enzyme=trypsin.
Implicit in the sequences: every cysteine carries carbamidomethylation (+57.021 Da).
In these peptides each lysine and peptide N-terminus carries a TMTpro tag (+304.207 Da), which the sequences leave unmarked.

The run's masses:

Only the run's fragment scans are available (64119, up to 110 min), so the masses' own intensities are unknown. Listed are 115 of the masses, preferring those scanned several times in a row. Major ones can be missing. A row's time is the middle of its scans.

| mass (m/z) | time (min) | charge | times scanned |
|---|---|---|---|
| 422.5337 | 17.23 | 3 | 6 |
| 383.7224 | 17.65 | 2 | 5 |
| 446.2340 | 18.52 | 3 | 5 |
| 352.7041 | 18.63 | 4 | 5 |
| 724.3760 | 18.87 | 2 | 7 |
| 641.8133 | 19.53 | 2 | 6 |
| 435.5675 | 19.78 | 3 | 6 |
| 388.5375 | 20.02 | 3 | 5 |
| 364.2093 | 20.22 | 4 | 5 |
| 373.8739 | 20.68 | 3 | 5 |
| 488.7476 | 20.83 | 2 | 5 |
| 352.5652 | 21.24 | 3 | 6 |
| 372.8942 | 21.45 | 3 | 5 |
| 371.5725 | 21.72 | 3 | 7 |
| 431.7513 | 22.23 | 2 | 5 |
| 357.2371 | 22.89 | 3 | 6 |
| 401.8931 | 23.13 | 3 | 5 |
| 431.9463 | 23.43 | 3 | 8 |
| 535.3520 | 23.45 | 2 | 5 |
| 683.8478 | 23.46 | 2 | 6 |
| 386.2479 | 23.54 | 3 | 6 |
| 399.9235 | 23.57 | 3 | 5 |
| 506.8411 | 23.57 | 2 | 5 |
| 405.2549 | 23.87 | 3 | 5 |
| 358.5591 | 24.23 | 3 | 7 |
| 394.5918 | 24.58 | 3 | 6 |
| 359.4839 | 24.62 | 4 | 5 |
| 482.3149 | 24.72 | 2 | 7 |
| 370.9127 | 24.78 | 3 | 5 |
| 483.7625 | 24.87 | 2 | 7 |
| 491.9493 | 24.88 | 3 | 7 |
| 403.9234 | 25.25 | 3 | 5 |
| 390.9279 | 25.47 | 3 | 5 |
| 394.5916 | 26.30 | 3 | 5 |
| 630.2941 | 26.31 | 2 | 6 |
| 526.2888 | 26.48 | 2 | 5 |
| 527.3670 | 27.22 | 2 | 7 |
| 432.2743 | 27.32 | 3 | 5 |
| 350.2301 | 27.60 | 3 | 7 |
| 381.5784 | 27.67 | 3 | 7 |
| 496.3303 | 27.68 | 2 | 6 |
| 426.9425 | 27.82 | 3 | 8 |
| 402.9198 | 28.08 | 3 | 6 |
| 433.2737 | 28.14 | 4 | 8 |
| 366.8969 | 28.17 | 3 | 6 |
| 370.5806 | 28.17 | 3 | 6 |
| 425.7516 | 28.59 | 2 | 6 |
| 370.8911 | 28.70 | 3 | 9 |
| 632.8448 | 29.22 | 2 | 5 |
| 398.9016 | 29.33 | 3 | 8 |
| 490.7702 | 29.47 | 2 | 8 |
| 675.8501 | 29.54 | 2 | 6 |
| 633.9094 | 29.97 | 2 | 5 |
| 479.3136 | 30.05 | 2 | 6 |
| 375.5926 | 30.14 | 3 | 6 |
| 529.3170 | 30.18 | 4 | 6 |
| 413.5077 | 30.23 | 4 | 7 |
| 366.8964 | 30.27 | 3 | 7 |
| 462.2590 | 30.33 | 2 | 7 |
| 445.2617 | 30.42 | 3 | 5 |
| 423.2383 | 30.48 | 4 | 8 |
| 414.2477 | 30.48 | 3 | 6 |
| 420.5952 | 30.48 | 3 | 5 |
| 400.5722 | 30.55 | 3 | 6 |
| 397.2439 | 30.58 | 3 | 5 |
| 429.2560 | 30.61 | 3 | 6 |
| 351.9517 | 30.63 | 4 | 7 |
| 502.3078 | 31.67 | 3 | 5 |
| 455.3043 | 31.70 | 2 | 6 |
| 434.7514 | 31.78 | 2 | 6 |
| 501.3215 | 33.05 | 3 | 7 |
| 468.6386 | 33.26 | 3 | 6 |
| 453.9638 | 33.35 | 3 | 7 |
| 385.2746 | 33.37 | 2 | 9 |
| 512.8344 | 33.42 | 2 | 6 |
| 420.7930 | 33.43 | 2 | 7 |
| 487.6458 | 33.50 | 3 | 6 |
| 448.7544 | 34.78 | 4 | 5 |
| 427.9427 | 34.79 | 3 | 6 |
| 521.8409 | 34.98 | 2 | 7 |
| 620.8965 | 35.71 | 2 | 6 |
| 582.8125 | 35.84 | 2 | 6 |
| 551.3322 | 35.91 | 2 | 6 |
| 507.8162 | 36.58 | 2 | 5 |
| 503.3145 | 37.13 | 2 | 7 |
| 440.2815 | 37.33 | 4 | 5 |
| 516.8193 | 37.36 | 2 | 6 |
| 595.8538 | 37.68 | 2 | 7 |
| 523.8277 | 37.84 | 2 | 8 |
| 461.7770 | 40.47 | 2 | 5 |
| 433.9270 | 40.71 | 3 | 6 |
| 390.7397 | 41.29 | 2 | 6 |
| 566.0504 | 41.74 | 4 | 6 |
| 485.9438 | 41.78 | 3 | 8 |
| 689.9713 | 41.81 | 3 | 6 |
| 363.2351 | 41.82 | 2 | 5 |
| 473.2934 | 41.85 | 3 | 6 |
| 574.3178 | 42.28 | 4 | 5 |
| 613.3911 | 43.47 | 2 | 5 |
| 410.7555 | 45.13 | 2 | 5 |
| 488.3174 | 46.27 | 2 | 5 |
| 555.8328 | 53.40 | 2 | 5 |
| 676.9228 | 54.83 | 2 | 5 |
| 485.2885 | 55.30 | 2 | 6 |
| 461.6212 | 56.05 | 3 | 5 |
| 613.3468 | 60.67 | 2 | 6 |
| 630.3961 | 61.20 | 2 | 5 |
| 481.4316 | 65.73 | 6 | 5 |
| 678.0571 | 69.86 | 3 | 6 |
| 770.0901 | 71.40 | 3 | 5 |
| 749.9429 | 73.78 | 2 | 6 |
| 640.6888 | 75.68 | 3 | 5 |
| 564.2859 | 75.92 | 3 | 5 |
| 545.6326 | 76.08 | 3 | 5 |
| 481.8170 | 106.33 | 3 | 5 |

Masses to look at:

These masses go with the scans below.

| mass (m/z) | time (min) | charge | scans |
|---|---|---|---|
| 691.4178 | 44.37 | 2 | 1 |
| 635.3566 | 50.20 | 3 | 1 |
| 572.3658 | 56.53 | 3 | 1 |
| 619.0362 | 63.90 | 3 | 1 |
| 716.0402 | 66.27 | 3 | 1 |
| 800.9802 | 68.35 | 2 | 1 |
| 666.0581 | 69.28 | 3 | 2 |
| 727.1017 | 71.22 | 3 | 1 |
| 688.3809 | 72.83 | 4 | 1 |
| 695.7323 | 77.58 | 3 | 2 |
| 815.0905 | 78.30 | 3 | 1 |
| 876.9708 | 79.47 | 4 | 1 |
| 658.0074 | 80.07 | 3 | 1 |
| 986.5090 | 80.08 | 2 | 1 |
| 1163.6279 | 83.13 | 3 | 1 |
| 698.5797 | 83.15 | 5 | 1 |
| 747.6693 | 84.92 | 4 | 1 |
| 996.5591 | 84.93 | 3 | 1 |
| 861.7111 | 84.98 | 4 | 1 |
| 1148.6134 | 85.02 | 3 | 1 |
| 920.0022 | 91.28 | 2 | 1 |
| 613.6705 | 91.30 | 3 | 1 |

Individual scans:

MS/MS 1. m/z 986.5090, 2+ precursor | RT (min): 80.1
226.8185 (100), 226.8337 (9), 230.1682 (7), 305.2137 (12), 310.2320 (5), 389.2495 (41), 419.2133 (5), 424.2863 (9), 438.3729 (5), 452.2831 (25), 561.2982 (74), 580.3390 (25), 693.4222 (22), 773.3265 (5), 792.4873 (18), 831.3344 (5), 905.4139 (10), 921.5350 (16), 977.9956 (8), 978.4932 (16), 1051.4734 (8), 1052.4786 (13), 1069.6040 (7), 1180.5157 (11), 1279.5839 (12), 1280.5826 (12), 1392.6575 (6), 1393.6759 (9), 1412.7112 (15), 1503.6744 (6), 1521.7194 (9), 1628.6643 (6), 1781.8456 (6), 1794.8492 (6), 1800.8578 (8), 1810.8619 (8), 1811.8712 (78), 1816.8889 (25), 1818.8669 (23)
Matched peaks: y3 389.2495 | y5 561.2982 | y9 1051.4734 | y10 1180.5157 | y11 1279.5839 | y12 1392.6575 | b1 452.2831 | b2 580.3390 | b3 693.4222 | b4 792.4873 | b5 921.5350 | a1 424.2863 | parent-17^2 977.9956 | whole tag 305.2137 | parent-17^2 isotope 978.4932 | y11 isotope 1280.5826
Putative IDs:
#1 FQLVEFNNDGDTLR, probability 0.99

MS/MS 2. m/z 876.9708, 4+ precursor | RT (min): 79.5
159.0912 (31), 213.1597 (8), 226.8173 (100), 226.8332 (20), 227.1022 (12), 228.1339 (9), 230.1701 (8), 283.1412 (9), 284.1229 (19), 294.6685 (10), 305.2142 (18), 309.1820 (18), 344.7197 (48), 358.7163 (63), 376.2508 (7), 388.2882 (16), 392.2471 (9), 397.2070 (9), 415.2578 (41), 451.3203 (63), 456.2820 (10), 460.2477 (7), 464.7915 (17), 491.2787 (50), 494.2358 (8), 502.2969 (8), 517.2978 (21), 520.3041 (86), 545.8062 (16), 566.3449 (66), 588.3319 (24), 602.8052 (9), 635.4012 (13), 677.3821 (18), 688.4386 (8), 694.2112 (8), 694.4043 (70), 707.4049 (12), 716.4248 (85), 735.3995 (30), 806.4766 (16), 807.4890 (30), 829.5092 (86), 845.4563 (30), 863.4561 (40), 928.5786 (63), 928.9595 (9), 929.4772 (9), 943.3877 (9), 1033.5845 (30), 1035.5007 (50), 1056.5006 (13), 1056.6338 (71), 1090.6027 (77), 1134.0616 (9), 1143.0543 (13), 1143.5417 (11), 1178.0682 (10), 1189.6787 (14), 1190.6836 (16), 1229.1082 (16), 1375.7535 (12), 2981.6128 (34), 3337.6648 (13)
Matched peaks: y1 451.3203 | y2 566.3449 | y3 694.4043 | y4 807.4890 | y6 1033.5845 | y6^2 517.2978 | y7 1090.6027 | y7^2 545.8062 | y8 1189.6787 | y9 1375.7535 | b1 392.2471 | b2 520.3041 | b4 716.4248 | b5 829.5092 | b6 928.5786 | b7 1056.6338 | y3-17 677.3821 | b2-18 502.2969 | VL internal 213.1597 | PE internal 227.1022 | VQ internal 228.1339 | QPG internal 283.1412 | GPE internal 284.1229 | GPEI internal 397.2070 | imm(W) 159.0912 | whole tag 305.2142 | y8 isotope 1190.6836
Putative IDs:
#1 SQPVLVQPGQTGAM(ox)NSTLWVGPEIQDK, probability 0.98

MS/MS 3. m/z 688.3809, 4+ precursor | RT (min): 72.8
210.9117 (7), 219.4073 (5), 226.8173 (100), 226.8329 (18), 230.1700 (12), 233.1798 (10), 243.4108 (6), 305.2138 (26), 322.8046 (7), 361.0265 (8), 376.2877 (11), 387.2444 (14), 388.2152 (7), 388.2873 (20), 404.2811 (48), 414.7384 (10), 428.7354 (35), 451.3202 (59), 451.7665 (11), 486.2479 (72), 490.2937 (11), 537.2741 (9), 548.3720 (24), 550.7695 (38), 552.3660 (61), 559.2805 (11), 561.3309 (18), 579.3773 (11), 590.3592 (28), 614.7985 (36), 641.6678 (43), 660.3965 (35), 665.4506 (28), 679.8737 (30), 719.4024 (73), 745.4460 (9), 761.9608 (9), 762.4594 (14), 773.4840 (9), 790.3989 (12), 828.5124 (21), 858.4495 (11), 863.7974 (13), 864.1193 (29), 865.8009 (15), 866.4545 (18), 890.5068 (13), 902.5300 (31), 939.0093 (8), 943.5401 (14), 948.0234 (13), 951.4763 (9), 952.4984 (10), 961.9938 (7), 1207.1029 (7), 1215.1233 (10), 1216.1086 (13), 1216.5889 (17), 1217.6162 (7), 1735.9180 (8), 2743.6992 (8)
Matched peaks: y1 451.3202 | y2 552.3660 | y3 665.4506 | y4 828.5124 | y5 943.5401 | y7^2 761.9608 | y9^2 890.5068 | y10^2 948.0234 | b1 404.2811 | b2 590.3592 | b3 719.4024 | b4^2 428.7354 | b5^2 486.2479 | b6^2 550.7695 | b7^2 614.7985 | b10^2 961.9938 | b10^3 641.6678 | y10-18^2 939.0093 | a1 376.2877 | whole tag 305.2138 | y7^2 isotope 762.4594
Putative IDs:
#1 VWEHDEQFKDYLTK, probability 0.99

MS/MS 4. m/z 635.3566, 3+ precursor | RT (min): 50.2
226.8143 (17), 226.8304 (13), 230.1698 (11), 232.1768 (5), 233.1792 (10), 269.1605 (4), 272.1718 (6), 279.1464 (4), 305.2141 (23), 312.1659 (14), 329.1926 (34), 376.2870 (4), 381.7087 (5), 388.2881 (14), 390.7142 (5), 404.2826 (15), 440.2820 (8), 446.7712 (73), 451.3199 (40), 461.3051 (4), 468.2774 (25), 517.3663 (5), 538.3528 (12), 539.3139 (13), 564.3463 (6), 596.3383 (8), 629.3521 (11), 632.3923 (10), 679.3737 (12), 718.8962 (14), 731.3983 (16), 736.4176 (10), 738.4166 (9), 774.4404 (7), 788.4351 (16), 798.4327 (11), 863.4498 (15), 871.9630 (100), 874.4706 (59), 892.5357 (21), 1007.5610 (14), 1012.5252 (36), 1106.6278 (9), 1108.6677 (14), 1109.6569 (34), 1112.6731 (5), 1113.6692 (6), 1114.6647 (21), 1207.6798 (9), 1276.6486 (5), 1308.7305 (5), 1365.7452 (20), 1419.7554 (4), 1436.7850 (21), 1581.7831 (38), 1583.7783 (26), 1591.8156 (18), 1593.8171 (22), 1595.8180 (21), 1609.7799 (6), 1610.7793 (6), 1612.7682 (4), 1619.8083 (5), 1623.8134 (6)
Matched peaks: y3 329.1926 | y5 892.5357 | y5^2 446.7712 | y6 1007.5610 | y7 1106.6278 | y8 1207.6798 | y9 1308.7305 | y10 1365.7452 | y11 1436.7850 | y11^2 718.8962 | b1 468.2774 | b2 539.3139 | b3 596.3383 | b5 798.4327 | b7 1012.5252 | b9^2 788.4351 | y3-17 312.1659 | y11-17 1419.7554 | b4-18 679.3737 | a1 440.2820 | parent-18^3 629.3521 | whole tag 305.2141
Putative IDs:
#1 YAGTTVDMKPGR, probability 0.99

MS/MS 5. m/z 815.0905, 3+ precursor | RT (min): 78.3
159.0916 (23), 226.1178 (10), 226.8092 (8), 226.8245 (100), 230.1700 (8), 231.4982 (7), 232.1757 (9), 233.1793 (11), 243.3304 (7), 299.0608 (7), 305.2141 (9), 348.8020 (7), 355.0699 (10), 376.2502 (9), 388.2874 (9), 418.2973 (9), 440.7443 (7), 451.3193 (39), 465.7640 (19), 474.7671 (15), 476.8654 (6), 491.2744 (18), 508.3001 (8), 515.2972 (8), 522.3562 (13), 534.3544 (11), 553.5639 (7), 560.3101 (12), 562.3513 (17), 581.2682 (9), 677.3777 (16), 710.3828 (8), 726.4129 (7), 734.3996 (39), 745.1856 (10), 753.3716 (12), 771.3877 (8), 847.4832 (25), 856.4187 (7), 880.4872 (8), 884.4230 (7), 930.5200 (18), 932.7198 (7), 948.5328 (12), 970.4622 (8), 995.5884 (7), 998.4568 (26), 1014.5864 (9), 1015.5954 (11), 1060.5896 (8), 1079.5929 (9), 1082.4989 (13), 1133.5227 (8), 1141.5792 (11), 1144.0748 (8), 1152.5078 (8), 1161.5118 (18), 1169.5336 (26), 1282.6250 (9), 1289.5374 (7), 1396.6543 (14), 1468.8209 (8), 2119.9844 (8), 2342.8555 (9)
Matched peaks: y5 560.3101 | y9 1082.4989 | y10 1169.5336 | y11 1282.6250 | y12 1396.6543 | b1 376.2502 | b3 562.3513 | b4 677.3777 | b5 734.3996 | b6 847.4832 | b7 948.5328 | y10-17 1152.5078 | b7-18 930.5200 | a3 534.3544 | whole tag 305.2141
Putative IDs:
#1 ASVDGITVNISNTCFGTNLR, probability 0.99

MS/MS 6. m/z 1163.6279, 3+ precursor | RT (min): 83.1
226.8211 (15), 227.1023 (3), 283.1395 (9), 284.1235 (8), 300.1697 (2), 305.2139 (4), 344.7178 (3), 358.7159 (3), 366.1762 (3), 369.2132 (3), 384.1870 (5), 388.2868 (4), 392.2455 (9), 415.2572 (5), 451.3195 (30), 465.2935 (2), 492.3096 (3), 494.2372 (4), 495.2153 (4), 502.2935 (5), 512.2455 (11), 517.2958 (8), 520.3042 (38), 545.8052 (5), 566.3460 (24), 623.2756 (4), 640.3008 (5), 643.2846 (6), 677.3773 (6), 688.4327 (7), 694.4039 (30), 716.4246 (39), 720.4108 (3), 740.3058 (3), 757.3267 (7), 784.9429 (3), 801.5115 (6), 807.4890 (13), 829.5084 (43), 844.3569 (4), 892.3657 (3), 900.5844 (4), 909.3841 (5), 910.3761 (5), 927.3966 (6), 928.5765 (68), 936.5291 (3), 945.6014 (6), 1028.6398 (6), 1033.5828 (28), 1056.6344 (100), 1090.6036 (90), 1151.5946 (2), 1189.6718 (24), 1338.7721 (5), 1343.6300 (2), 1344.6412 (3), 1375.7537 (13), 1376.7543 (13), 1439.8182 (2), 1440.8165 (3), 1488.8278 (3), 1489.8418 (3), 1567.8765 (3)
Compared with scan 2, the neutral mass is about 15.99 Da lighter. Recurring here: scan 2's y3, y4, y6, y6^2, y7, y7^2, y8 and y9.
Matched peaks: y1 451.3195 | y2 566.3460 | y3 694.4039 | y4 807.4890 | y5 936.5291 | y6 1033.5828 | y6^2 517.2958 | y7 1090.6036 | y7^2 545.8052 | y8 1189.6718 | y9 1375.7537 | y10 1488.8278 | b1 392.2455 | b2 520.3042 | b4 716.4246 | b5 829.5084 | b6 928.5765 | b7 1056.6344 | b10 1338.7721 | b11 1439.8182 | b13 1567.8765 | y3-17 677.3773 | b2-18 502.2935 | a2 492.3096 | a4 688.4327 | a5 801.5115 | a6 900.5844 | a7 1028.6398 | PE internal 227.1023 | QPG internal 283.1395 | GPE internal 284.1235 | LW internal 300.1697 | PGQT internal 384.1870 | PGQTGA internal 512.2455 | whole tag 305.2139 | y9 isotope 1376.7543 | b11 isotope 1440.8165 | y10 isotope 1489.8418
Putative IDs:
#1 SQPVLVQPGQTGAMNSTLWVGPEIQDK, probability 0.99

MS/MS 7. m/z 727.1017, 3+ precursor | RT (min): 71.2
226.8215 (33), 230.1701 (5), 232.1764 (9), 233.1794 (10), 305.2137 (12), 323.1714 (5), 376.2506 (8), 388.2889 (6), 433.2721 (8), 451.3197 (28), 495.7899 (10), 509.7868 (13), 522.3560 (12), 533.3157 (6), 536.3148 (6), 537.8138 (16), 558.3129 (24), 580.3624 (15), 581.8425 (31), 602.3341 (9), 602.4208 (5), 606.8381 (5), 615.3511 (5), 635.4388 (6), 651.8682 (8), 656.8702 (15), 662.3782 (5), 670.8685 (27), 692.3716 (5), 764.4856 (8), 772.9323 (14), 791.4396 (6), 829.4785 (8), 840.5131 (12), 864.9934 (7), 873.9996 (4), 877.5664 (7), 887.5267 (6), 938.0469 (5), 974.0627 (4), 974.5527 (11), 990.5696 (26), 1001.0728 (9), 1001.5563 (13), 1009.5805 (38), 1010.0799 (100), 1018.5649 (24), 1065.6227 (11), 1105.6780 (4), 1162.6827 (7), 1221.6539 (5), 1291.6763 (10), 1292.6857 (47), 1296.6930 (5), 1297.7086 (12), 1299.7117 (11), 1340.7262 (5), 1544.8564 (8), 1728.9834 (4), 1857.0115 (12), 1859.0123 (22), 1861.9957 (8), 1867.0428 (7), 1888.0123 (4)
Matched peaks: y1 451.3197 | y2 522.3560 | y3 635.4388 | y4 764.4856 | y5 877.5664 | y7 1105.6780 | b1 376.2506 | b3 602.4208 | b8^2 537.8138 | b9^2 602.3341 | b10^2 651.8682 | b12 1544.8564 | b12^2 772.9323 | b13^2 829.4785 | b14 1728.9834 | b14^2 864.9934 | whole tag 305.2137
Putative IDs:
#1 AIISGRGDEVIELAK, probability 0.99
Likely interfering peptide: RVPETMPPQLFEK, 3+, precursor 727.42. Ions: y2 580.3624 | y4 840.5131 | b5 887.5267 | b6 1018.5649 | y6 1065.6227 | y7 1162.6827 | b9 1340.7262

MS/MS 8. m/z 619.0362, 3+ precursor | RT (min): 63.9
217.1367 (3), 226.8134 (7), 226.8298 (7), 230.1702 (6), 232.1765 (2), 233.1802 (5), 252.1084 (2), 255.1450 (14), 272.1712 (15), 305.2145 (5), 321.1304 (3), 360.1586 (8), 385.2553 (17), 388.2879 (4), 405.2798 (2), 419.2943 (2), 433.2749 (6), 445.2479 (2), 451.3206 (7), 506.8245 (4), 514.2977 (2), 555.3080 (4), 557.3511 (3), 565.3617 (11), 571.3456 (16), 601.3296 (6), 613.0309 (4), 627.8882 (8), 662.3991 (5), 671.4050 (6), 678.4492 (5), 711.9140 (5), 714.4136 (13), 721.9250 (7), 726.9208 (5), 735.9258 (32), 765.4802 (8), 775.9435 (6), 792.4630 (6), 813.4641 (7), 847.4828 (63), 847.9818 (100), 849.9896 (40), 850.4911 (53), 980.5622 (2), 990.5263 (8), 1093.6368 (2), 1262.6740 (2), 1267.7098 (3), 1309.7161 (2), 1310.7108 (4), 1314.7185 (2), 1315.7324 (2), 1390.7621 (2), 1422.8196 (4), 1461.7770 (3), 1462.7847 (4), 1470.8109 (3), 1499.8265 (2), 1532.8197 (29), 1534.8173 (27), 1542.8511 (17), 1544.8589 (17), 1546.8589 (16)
Matched peaks: y2 272.1712 | y3 385.2553 | y4 514.2977 | y5 601.3296 | y6 714.4136 | y8 990.5263 | y9 1422.8196 | y9^2 711.9140 | b1 433.2749 | b3^2 506.8245 | b4^2 571.3456 | b5^2 627.8882 | b6^2 671.4050 | b7^2 735.9258 | b8^2 792.4630 | y2-17 255.1450 | b6-18^2 662.3991 | b7-18^2 726.9208 | a1 405.2798 | parent-18^3 613.0309 | whole tag 305.2145
Putative IDs:
#1 QKFELSEIPR, probability 0.99

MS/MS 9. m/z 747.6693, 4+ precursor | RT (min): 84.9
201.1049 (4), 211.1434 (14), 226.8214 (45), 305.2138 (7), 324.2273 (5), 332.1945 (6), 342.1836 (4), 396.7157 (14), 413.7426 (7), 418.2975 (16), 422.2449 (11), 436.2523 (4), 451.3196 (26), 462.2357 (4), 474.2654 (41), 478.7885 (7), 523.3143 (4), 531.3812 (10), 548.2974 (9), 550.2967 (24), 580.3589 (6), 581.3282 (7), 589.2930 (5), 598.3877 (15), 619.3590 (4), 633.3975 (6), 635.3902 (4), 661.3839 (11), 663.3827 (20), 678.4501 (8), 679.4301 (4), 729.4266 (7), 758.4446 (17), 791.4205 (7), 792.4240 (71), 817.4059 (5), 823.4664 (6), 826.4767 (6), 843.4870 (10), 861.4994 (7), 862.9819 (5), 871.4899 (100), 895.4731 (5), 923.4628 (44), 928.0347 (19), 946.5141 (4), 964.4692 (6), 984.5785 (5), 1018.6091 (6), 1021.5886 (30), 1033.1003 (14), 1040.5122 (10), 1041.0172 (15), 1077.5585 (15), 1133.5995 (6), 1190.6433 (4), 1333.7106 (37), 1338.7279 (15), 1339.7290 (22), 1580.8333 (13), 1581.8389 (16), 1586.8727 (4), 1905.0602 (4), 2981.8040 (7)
Matched peaks: y1 451.3196 | y2 580.3589 | y3 679.4301 | y6 1018.6091 | y10^2 758.4446 | y12^2 871.4899 | y12^3 581.3282 | y13^2 928.0347 | y14^2 984.5785 | y15^2 1033.1003 | b1 436.2523 | b2 550.2967 | b3 663.3827 | b4 792.4240 | b5 923.4628 | b7 1133.5995 | y12-17^2 862.9819 | a3 635.3902 | a5 895.4731 | PI internal 211.1434 | PIL internal 324.2273 | MPI internal 342.1836 | whole tag 305.2138
Putative IDs:
#1 MNIEMPILPENLNRPEIVEK, probability 0.99
Likely interfering peptide: LLFVEDIGER, 2+, precursor 747.93. Ions: y4 474.2654 | b2 531.3812 | y5 589.2930 | b3 678.4501 | y7 817.4059 | y8 964.4692 | b6 1021.5886 | y9 1077.5585

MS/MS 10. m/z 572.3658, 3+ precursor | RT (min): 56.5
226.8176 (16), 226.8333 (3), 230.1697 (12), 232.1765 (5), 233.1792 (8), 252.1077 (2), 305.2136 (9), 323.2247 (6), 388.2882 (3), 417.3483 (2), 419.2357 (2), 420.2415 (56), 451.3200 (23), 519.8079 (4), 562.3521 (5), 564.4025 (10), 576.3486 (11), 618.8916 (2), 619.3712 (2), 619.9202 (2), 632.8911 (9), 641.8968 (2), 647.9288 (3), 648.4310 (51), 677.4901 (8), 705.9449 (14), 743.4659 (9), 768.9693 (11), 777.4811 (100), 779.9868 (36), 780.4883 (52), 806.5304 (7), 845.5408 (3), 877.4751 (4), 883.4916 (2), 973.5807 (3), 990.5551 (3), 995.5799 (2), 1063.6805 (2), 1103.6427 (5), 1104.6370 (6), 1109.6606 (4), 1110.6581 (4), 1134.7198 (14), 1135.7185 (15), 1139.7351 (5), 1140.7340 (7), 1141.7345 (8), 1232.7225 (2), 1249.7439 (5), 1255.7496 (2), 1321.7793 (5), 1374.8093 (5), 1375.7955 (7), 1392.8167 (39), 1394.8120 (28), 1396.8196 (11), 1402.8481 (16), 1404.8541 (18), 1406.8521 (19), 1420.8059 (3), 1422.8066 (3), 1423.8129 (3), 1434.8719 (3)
Matched peaks: y1 451.3200 | y2 564.4025 | y3 677.4901 | y4 806.5304 | y5^2 619.9202 | y6^2 648.4310 | b1 420.2415 | b4^2 519.8079 | b5^2 576.3486 | b6^2 632.8911 | GKE internal 619.3712 | whole tag 305.2136
Putative IDs:
#1 N(deam)GKELLK, probability 0.99

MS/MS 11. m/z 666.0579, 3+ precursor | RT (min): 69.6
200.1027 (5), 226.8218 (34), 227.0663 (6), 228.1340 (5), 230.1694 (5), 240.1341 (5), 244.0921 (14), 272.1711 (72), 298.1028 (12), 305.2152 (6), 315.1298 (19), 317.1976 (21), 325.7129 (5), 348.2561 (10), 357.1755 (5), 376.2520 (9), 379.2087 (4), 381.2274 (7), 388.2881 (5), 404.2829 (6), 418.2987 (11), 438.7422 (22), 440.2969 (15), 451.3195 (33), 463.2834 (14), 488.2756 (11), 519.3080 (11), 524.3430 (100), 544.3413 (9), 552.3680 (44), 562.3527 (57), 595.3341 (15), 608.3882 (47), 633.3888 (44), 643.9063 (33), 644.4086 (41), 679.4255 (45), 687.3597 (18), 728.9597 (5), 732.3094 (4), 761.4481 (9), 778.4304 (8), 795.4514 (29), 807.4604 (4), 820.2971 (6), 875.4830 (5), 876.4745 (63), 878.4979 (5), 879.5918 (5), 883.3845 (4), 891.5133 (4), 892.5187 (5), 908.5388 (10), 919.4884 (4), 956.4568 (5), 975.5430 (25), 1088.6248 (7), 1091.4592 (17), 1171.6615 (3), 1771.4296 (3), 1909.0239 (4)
Matched peaks: none
Putative IDs: unknown

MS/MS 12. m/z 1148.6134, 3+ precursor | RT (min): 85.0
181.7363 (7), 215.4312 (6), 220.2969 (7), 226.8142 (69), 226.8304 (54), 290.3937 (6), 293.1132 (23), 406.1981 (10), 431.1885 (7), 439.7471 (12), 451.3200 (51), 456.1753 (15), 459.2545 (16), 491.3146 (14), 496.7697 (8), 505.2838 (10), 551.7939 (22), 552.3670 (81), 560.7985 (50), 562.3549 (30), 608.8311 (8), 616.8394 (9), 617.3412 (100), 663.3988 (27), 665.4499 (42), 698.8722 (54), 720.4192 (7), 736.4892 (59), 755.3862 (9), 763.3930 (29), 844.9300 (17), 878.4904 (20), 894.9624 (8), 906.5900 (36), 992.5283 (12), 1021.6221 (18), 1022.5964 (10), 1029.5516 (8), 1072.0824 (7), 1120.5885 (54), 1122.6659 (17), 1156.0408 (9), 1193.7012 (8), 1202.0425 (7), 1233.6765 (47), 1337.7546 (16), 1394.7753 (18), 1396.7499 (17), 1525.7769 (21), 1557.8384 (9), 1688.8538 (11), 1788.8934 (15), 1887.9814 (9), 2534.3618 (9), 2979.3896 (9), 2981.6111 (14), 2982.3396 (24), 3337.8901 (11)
Matched peaks: y1 451.3200 | y2 552.3670 | y3 665.4499 | y4 736.4892 | y6 906.5900 | y7 1021.6221 | y8 1122.6659 | y9 1193.7012 | y11 1337.7546 | y12 1394.7753 | y13 1557.8384 | b2 491.3146 | b3 562.3549 | b4 663.3988 | b5 720.4192 | b7 878.4904 | b9 992.5283 | b10 1120.5885 | b11 1233.6765 | b12 1396.7499 | b13 1525.7769 | b14 1688.8538 | YE internal 293.1132 | IYE internal 406.1981 | YEY internal 456.1753
Putative IDs:
#1 SVATGGTGGQIYEYVVYGGSATDGLALTK, probability 0.99

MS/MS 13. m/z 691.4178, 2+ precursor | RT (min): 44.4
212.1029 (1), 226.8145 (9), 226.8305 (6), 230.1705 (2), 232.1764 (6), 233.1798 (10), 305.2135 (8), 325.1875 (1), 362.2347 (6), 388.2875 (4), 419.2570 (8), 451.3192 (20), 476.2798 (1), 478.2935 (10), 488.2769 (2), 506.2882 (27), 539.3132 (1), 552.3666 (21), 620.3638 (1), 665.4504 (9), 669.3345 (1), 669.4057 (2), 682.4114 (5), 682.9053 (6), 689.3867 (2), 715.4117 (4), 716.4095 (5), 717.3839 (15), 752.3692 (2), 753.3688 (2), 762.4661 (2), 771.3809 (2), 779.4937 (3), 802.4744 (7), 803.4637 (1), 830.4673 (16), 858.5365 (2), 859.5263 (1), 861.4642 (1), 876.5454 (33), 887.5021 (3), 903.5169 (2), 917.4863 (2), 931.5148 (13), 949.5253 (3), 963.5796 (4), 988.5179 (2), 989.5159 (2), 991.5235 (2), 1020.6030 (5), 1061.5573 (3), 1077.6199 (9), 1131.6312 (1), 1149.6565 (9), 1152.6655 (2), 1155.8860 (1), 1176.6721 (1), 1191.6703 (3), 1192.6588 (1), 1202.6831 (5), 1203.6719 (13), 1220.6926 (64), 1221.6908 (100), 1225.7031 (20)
Matched peaks: y1 451.3192 | y2 552.3666 | y3 665.4504 | y4 779.4937 | y5 876.5454 | y6 963.5796 | y7 1020.6030 | b1 362.2347 | b2 419.2570 | b3 506.2882 | b5 717.3839 | b6 830.4673 | b7 931.5148 | y4-17 762.4661 | y5-18 858.5365 | y5-17 859.5263 | b3-18 488.2769 | a3 478.2935 | a5 689.3867 | a6 802.4744 | a7 903.5169 | parent-18^2 682.4114 | parent-17^2 682.9053 | PNL internal 325.1875 | whole tag 305.2135
Putative IDs:
#1 GGSPNLTK, probability 0.99

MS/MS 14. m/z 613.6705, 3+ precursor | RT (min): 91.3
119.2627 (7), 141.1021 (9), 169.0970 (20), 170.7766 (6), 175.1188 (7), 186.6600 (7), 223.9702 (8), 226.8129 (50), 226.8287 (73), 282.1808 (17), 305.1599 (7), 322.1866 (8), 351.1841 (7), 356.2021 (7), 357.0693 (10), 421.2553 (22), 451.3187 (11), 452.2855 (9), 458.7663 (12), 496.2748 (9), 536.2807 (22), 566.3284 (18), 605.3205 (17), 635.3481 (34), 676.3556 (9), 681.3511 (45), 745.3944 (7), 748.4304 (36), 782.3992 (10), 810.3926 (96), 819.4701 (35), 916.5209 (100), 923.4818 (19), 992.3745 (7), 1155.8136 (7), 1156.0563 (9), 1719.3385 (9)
Matched peaks: y1 175.1188 | y2 322.1866 | y3 421.2553 | y4 536.2807 | y5 635.3481 | y6 748.4304 | y7 819.4701 | y8 916.5209 | y8^2 458.7663 | b1 452.2855 | b2 566.3284 | b3 681.3511 | b4 810.3926 | b5 923.4818 | y2-17 305.1599 | a4 782.3992 | PA-28 internal 141.1021 | PA internal 169.0970 | IPA internal 282.1808 | PAIVD internal 496.2748
Putative IDs:
#1 FNDEIPAIVDVFR, probability 0.99

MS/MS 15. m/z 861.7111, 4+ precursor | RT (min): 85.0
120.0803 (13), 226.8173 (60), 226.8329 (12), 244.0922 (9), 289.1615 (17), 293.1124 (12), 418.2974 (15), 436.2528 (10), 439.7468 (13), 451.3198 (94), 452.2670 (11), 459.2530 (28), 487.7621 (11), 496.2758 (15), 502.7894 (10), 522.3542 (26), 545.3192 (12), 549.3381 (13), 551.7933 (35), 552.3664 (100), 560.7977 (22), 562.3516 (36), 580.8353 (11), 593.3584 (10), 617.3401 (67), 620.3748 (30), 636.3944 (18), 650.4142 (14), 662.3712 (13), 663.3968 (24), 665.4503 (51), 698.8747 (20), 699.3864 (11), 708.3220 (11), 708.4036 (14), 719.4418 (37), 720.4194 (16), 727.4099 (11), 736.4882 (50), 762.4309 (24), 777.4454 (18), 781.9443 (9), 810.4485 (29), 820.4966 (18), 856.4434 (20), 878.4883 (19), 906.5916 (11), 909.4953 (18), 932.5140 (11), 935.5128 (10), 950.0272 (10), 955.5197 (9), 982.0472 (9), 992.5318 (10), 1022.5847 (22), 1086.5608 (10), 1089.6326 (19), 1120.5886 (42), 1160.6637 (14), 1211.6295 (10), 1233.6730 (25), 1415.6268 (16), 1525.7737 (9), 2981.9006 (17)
The same neutral mass as scan 12, in a different charge state and at about the same time. Recurring here: scan 12's b10, b11, b13, y1, y2, y3, y4 and y6.
Matched peaks: y1 451.3198 | y2 552.3664 | y3 665.4503 | y4 736.4882 | y6 906.5916 | b3 562.3516 | b4 663.3968 | b5 720.4194 | b6 777.4454 | b7 878.4883 | b8 935.5128 | b9 992.5318 | b10 1120.5886 | b11 1233.6730 | b13 1525.7737
Putative IDs:
#1 SVATGGTGGQIYEYVVYGGSATDGLALTK, probability 0.99

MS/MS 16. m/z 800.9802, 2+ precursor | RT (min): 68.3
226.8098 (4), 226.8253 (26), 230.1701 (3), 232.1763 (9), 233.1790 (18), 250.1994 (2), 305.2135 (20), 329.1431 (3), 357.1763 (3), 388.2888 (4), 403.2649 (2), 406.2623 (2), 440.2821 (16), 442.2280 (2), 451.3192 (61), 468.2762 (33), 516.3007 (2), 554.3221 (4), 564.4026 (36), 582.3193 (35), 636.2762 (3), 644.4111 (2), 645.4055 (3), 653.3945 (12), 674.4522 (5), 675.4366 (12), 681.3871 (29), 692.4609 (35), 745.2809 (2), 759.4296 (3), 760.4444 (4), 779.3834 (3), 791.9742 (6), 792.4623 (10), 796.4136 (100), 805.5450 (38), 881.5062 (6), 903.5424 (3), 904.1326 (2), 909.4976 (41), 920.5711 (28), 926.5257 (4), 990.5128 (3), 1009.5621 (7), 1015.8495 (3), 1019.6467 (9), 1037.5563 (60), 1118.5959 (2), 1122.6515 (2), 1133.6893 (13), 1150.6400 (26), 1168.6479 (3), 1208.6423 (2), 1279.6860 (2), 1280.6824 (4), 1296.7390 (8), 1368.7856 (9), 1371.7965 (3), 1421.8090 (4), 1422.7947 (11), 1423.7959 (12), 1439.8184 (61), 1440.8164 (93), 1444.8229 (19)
Matched peaks: y1 451.3192 | y2 564.4026 | y3 692.4609 | y4 805.5450 | y5 920.5711 | y6 1019.6467 | y7 1133.6893 | b1 468.2762 | b2 582.3193 | b3 681.3871 | b4 796.4136 | b5 909.4976 | b6 1037.5563 | b7 1150.6400 | y3-18 674.4522 | y3-17 675.4366 | y5-17 903.5424 | b4-17 779.3834 | a1 440.2821 | a2 554.3221 | a3 653.3945 | a5 881.5062 | a6 1009.5621 | a7 1122.6515 | parent-18^2 791.9742 | parent-17^2 792.4623 | NVD internal 329.1431 | DIQ internal 357.1763 | NVDI internal 442.2280 | whole tag 305.2135
Putative IDs:
#1 YNVDIQIK, probability 0.99

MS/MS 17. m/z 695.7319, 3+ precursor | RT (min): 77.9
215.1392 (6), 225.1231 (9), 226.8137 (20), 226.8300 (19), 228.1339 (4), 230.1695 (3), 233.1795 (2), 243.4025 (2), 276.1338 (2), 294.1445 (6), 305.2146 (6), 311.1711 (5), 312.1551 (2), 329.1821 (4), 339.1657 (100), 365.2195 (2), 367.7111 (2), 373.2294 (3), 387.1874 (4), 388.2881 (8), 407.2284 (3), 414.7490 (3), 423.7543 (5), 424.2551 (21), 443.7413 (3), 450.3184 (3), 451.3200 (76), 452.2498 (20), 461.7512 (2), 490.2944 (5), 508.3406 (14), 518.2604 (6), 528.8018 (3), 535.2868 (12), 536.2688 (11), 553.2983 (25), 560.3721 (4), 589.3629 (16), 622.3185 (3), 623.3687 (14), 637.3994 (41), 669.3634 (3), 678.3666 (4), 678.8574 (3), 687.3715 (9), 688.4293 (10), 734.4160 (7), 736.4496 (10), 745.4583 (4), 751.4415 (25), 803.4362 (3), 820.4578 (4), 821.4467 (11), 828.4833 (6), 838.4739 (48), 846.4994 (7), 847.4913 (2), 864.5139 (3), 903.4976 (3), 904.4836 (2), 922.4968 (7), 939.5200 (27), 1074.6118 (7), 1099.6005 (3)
Matched peaks: y1 451.3200 | y2 508.3406 | y3 623.3687 | y4 736.4496 | y5 864.5139 | b2 490.2944 | b3 589.3629 | b4 688.4293 | b5 745.4583 | b6 846.4994 | b8 1074.6118 | y5-17 847.4913 | b6-18 828.4833 | GTID internal 387.1874 | whole tag 305.2146
Putative IDs:
#1 GQVVGTIDFQLN(deam)GK, probability 0.99

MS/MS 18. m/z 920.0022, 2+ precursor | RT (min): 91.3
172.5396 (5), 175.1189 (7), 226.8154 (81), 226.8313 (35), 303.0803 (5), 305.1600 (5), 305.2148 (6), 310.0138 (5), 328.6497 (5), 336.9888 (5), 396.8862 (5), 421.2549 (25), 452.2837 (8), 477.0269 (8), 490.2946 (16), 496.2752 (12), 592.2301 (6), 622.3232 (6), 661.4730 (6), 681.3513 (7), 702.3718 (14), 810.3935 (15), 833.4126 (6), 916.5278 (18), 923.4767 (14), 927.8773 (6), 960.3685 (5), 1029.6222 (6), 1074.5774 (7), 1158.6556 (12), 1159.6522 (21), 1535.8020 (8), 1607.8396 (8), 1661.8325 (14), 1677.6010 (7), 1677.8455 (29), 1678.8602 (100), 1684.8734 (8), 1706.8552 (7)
The same neutral mass as scan 14, at another charge and at about the same time. Recurring here: that scan's b1, b3, b4, b5, y1, y3 and y8.
Matched peaks: y1 175.1189 | y3 421.2549 | y8 916.5278 | y9 1029.6222 | y10 1158.6556 | b1 452.2837 | b3 681.3513 | b4 810.3935 | b5 923.4767 | y2-17 305.1600 | PAIVD internal 496.2752 | whole tag 305.2148
Putative IDs:
#1 FNDEIPAIVDVFR, probability 0.99

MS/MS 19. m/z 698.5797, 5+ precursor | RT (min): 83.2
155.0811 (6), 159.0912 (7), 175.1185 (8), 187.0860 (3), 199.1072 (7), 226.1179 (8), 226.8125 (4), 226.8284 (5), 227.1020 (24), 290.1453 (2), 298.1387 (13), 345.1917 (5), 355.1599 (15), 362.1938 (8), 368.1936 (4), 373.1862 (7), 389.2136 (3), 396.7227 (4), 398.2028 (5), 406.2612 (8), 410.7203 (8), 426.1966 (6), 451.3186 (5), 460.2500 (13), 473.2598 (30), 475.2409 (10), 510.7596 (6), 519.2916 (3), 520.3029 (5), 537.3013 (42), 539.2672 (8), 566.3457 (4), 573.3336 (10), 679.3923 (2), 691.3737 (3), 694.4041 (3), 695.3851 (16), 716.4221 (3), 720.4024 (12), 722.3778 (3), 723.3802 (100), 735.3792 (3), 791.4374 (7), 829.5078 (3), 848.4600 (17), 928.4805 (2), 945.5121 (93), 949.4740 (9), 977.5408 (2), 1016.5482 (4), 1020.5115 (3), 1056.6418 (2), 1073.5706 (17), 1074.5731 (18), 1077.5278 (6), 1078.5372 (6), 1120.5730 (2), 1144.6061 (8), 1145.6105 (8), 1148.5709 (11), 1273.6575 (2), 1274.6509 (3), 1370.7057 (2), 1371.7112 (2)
Same neutral mass as scan 6, at another charge and at about the same time. Recurring here: that scan's b2, b4, b5, b7, y1, y2 and y3.
Matched peaks: y1 451.3186 | y2 566.3457 | y3 694.4041 | b2 520.3029 | b4 716.4221 | b5 829.5078 | b7 1056.6418 | y5-17^2 460.2500 | y6-17 1016.5482 | y7-17 1073.5706 | imm(W) 159.0912 | y7-17 isotope 1074.5731
Putative IDs:
#1 SQPVLVQPGQTGAMNSTLWVGPEIQDK, probability 0.90
Likely interfering peptide: TMWPEAGAPGAFIAVDR, 3+, precursor 698.37. Ions: y1 175.1185 | y2 290.1453 | y3 389.2136 | b2 537.3013 | y5 573.3336 | y6 720.4024 | b3 723.3802 | y7 791.4374 | y8 848.4600 | y9 945.5121 | b5 949.4740 | b6 1020.5115 | b7 1077.5278 | y12 1144.6061 | b8 1148.5709 | y13 1273.6575 | y14 1370.7057

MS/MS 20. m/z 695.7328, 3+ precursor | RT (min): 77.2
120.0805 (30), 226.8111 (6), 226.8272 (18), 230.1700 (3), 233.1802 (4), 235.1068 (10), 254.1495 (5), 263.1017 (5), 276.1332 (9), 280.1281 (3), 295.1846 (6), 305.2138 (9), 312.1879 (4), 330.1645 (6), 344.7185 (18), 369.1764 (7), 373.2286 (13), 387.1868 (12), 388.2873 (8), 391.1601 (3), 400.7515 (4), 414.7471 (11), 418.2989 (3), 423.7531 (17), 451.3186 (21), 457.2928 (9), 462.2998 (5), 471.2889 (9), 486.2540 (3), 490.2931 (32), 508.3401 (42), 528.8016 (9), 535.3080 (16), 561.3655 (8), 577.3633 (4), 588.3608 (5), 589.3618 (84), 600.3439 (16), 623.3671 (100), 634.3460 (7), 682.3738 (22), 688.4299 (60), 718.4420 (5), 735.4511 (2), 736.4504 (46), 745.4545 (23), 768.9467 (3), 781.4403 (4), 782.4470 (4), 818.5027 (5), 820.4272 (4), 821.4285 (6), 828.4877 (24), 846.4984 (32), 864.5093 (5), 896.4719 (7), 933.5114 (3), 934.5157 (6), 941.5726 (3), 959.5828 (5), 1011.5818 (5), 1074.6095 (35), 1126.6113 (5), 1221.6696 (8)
The same precursor as scan 17. Recurring here: that scan's b5, b6, b8, y1, y2, y3, y4 and y5.
Matched peaks: y1 451.3186 | y2 508.3401 | y3 623.3671 | y3^2 312.1879 | y4 736.4504 | y5 864.5093 | y6 1011.5818 | y7 1126.6113 | b2 490.2931 | b3 589.3618 | b4 688.4299 | b5 745.4545 | b6 846.4984 | b7 959.5828 | b8 1074.6095 | b9 1221.6696 | y4-18 718.4420 | b6-18 828.4877 | b7-18 941.5726 | a2 462.2998 | a3 561.3655 | a6 818.5027 | DF-28 internal 235.1068 | DF internal 263.1017 | FQ internal 276.1332 | TID internal 330.1645 | GTID internal 387.1868 | DFQ internal 391.1601 | imm(F) 120.0805 | whole tag 305.2138
Putative IDs:
#1 GQVVGTIDFQLN(deam)GK, probability 0.99

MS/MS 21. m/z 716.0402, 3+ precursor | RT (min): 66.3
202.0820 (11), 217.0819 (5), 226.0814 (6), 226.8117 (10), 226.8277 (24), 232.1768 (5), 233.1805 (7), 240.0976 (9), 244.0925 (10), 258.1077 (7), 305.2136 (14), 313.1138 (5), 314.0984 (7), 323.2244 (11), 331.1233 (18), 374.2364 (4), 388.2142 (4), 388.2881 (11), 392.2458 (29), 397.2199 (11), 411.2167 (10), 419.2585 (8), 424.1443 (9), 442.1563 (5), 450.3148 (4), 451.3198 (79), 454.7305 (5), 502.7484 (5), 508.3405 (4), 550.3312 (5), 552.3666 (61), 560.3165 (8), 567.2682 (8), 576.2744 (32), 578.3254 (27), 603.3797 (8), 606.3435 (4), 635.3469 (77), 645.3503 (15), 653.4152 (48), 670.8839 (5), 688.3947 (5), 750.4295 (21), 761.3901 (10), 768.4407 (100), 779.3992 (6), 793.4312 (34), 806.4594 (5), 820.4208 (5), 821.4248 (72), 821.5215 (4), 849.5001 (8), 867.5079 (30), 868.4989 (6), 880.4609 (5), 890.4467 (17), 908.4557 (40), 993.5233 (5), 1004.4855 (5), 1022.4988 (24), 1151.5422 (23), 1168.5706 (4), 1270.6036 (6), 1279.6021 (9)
Matched peaks: y1 451.3198 | y2 552.3666 | y3 653.4152 | y4 768.4407 | y5 867.5079 | b1 392.2458 | b2 578.3254 | b3 635.3469 | b4 821.4248 | b5 908.4557 | b6 1022.4988 | b7 1151.5422 | b8 1279.6021 | y4-18 750.4295 | y5-18 849.5001 | b2-18 560.3165 | b5-18 890.4467 | b6-18 1004.4855 | a2 550.3312 | a4 793.4312 | a5 880.4609 | SN internal 202.0820 | DT internal 217.0819 | NE-18 internal 226.0814 | EQ-18 internal 240.0976 | NE internal 244.0925 | EQ internal 258.1077 | SNE-18 internal 313.1138 | SNE internal 331.1233 | whole tag 305.2136
Putative IDs:
#1 SWGWSNEQVDTTK, probability 0.99

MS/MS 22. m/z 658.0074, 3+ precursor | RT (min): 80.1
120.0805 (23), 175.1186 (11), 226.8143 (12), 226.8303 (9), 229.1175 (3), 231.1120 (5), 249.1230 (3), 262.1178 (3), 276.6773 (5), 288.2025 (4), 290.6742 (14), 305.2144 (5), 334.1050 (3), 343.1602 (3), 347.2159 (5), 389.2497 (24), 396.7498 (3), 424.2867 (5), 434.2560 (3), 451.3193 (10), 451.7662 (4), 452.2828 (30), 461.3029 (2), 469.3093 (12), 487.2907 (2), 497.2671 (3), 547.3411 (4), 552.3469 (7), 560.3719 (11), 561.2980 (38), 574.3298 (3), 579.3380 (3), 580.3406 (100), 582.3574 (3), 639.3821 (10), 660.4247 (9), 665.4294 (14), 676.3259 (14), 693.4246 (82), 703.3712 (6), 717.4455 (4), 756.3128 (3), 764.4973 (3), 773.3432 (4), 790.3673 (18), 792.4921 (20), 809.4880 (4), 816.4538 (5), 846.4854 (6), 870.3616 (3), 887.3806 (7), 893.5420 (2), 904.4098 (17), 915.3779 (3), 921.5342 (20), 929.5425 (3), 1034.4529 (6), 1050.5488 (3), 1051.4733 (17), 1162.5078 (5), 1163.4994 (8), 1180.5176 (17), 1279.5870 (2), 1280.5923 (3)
The same neutral mass as scan 1, at another charge and at about the same time. Shared peaks include that scan's b3, b4, b5, y3, y5, y9, y10 and y11.
Matched peaks: y1 175.1186 | y2 288.2025 | y3 389.2497 | y5 561.2980 | y6 676.3259 | y7 790.3673 | y8 904.4098 | y9 1051.4733 | y10 1180.5176 | y11 1279.5870 | b1 452.2828 | b2 580.3406 | b3 693.4246 | b4 792.4921 | b5 921.5342 | y7-17 773.3432 | y8-17 887.3806 | y9-17 1034.4529 | y10-18 1162.5078 | y10-17 1163.4994 | a1 424.2867 | a2 552.3469 | a3 665.4294 | a4 764.4973 | a5 893.5420 | VE internal 229.1175 | FN internal 262.1178 | imm(F) 120.0805 | whole tag 305.2144 | y11 isotope 1280.5923
Putative IDs:
#1 FQLVEFNNDGDTLR, probability 0.99

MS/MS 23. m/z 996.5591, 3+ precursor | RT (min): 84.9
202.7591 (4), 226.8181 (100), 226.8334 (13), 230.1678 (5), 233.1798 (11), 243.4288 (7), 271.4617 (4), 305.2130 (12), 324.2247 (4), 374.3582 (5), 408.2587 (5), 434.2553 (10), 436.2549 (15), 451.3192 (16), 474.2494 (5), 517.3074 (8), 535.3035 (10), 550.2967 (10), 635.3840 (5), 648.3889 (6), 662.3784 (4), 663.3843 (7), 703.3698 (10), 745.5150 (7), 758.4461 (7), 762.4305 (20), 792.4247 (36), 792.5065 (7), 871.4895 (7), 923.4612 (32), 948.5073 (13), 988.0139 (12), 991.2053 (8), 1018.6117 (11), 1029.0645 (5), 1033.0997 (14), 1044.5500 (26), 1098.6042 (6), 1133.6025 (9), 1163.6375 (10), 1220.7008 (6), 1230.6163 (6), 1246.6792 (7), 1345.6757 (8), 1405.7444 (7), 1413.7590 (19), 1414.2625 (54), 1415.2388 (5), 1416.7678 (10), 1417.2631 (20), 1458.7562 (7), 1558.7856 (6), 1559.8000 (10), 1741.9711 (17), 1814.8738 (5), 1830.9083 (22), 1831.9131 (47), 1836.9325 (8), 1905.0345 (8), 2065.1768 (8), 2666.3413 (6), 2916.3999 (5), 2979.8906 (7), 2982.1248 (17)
The same neutral mass as scan 9, in a different charge state and at about the same time. Shared peaks include that scan's b4, b5, b7, y1, y6, y10^2, y12^2 and y15^2.
Matched peaks: y1 451.3192 | y4 792.5065 | y6 1018.6117 | y10^2 758.4461 | y12 1741.9711 | y12^2 871.4895 | y15 2065.1768 | y15^2 1033.0997 | y16^2 1098.6042 | b1 436.2549 | b2 550.2967 | b3 663.3843 | b4 792.4247 | b5 923.4612 | b7 1133.6025 | b8 1246.6792 | a1 408.2587 | a3 635.3840 | PIL internal 324.2247 | whole tag 305.2130
Putative IDs:
#1 MNIEMPILPENLNRPEIVEK, probability 0.99
Likely interfering peptide: ETLNWPMIGEQLTR, 2+, precursor 996.53. Ions: y4 517.3074 | b2 535.3035 | b3 648.3889 | y6 703.3698 | b4 762.4305 | b5 948.5073 | y9 1044.5500

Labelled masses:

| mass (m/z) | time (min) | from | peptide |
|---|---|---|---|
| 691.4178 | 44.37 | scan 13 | GGSPNLTK |
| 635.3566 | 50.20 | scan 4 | YAGTTVDMKPGR |
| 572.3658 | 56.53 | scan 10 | N(deam)GKELLK |
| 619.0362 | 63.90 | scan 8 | QKFELSEIPR |
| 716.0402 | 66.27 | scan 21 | SWGWSNEQVDTTK |
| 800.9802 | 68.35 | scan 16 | YNVDIQIK |
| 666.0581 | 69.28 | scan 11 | unknown |
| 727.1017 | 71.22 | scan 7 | AIISGRGDEVIELAK |
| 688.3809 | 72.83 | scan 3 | VWEHDEQFKDYLTK |
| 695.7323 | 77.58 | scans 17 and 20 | GQVVGTIDFQLN(deam)GK |
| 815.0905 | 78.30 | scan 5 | ASVDGITVNISNTCFGTNLR |
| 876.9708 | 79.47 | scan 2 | SQPVLVQPGQTGAM(ox)NSTLWVGPEIQDK |
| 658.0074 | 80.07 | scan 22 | FQLVEFNNDGDTLR |
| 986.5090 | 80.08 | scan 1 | FQLVEFNNDGDTLR |
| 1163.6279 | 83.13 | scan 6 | SQPVLVQPGQTGAMNSTLWVGPEIQDK |
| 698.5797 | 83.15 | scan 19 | SQPVLVQPGQTGAMNSTLWVGPEIQDK |
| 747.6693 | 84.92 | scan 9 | MNIEMPILPENLNRPEIVEK |
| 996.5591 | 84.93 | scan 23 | MNIEMPILPENLNRPEIVEK |
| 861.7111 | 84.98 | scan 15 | SVATGGTGGQIYEYVVYGGSATDGLALTK |
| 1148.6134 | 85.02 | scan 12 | SVATGGTGGQIYEYVVYGGSATDGLALTK |
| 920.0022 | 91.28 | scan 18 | FNDEIPAIVDVFR |
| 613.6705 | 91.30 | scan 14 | FNDEIPAIVDVFR |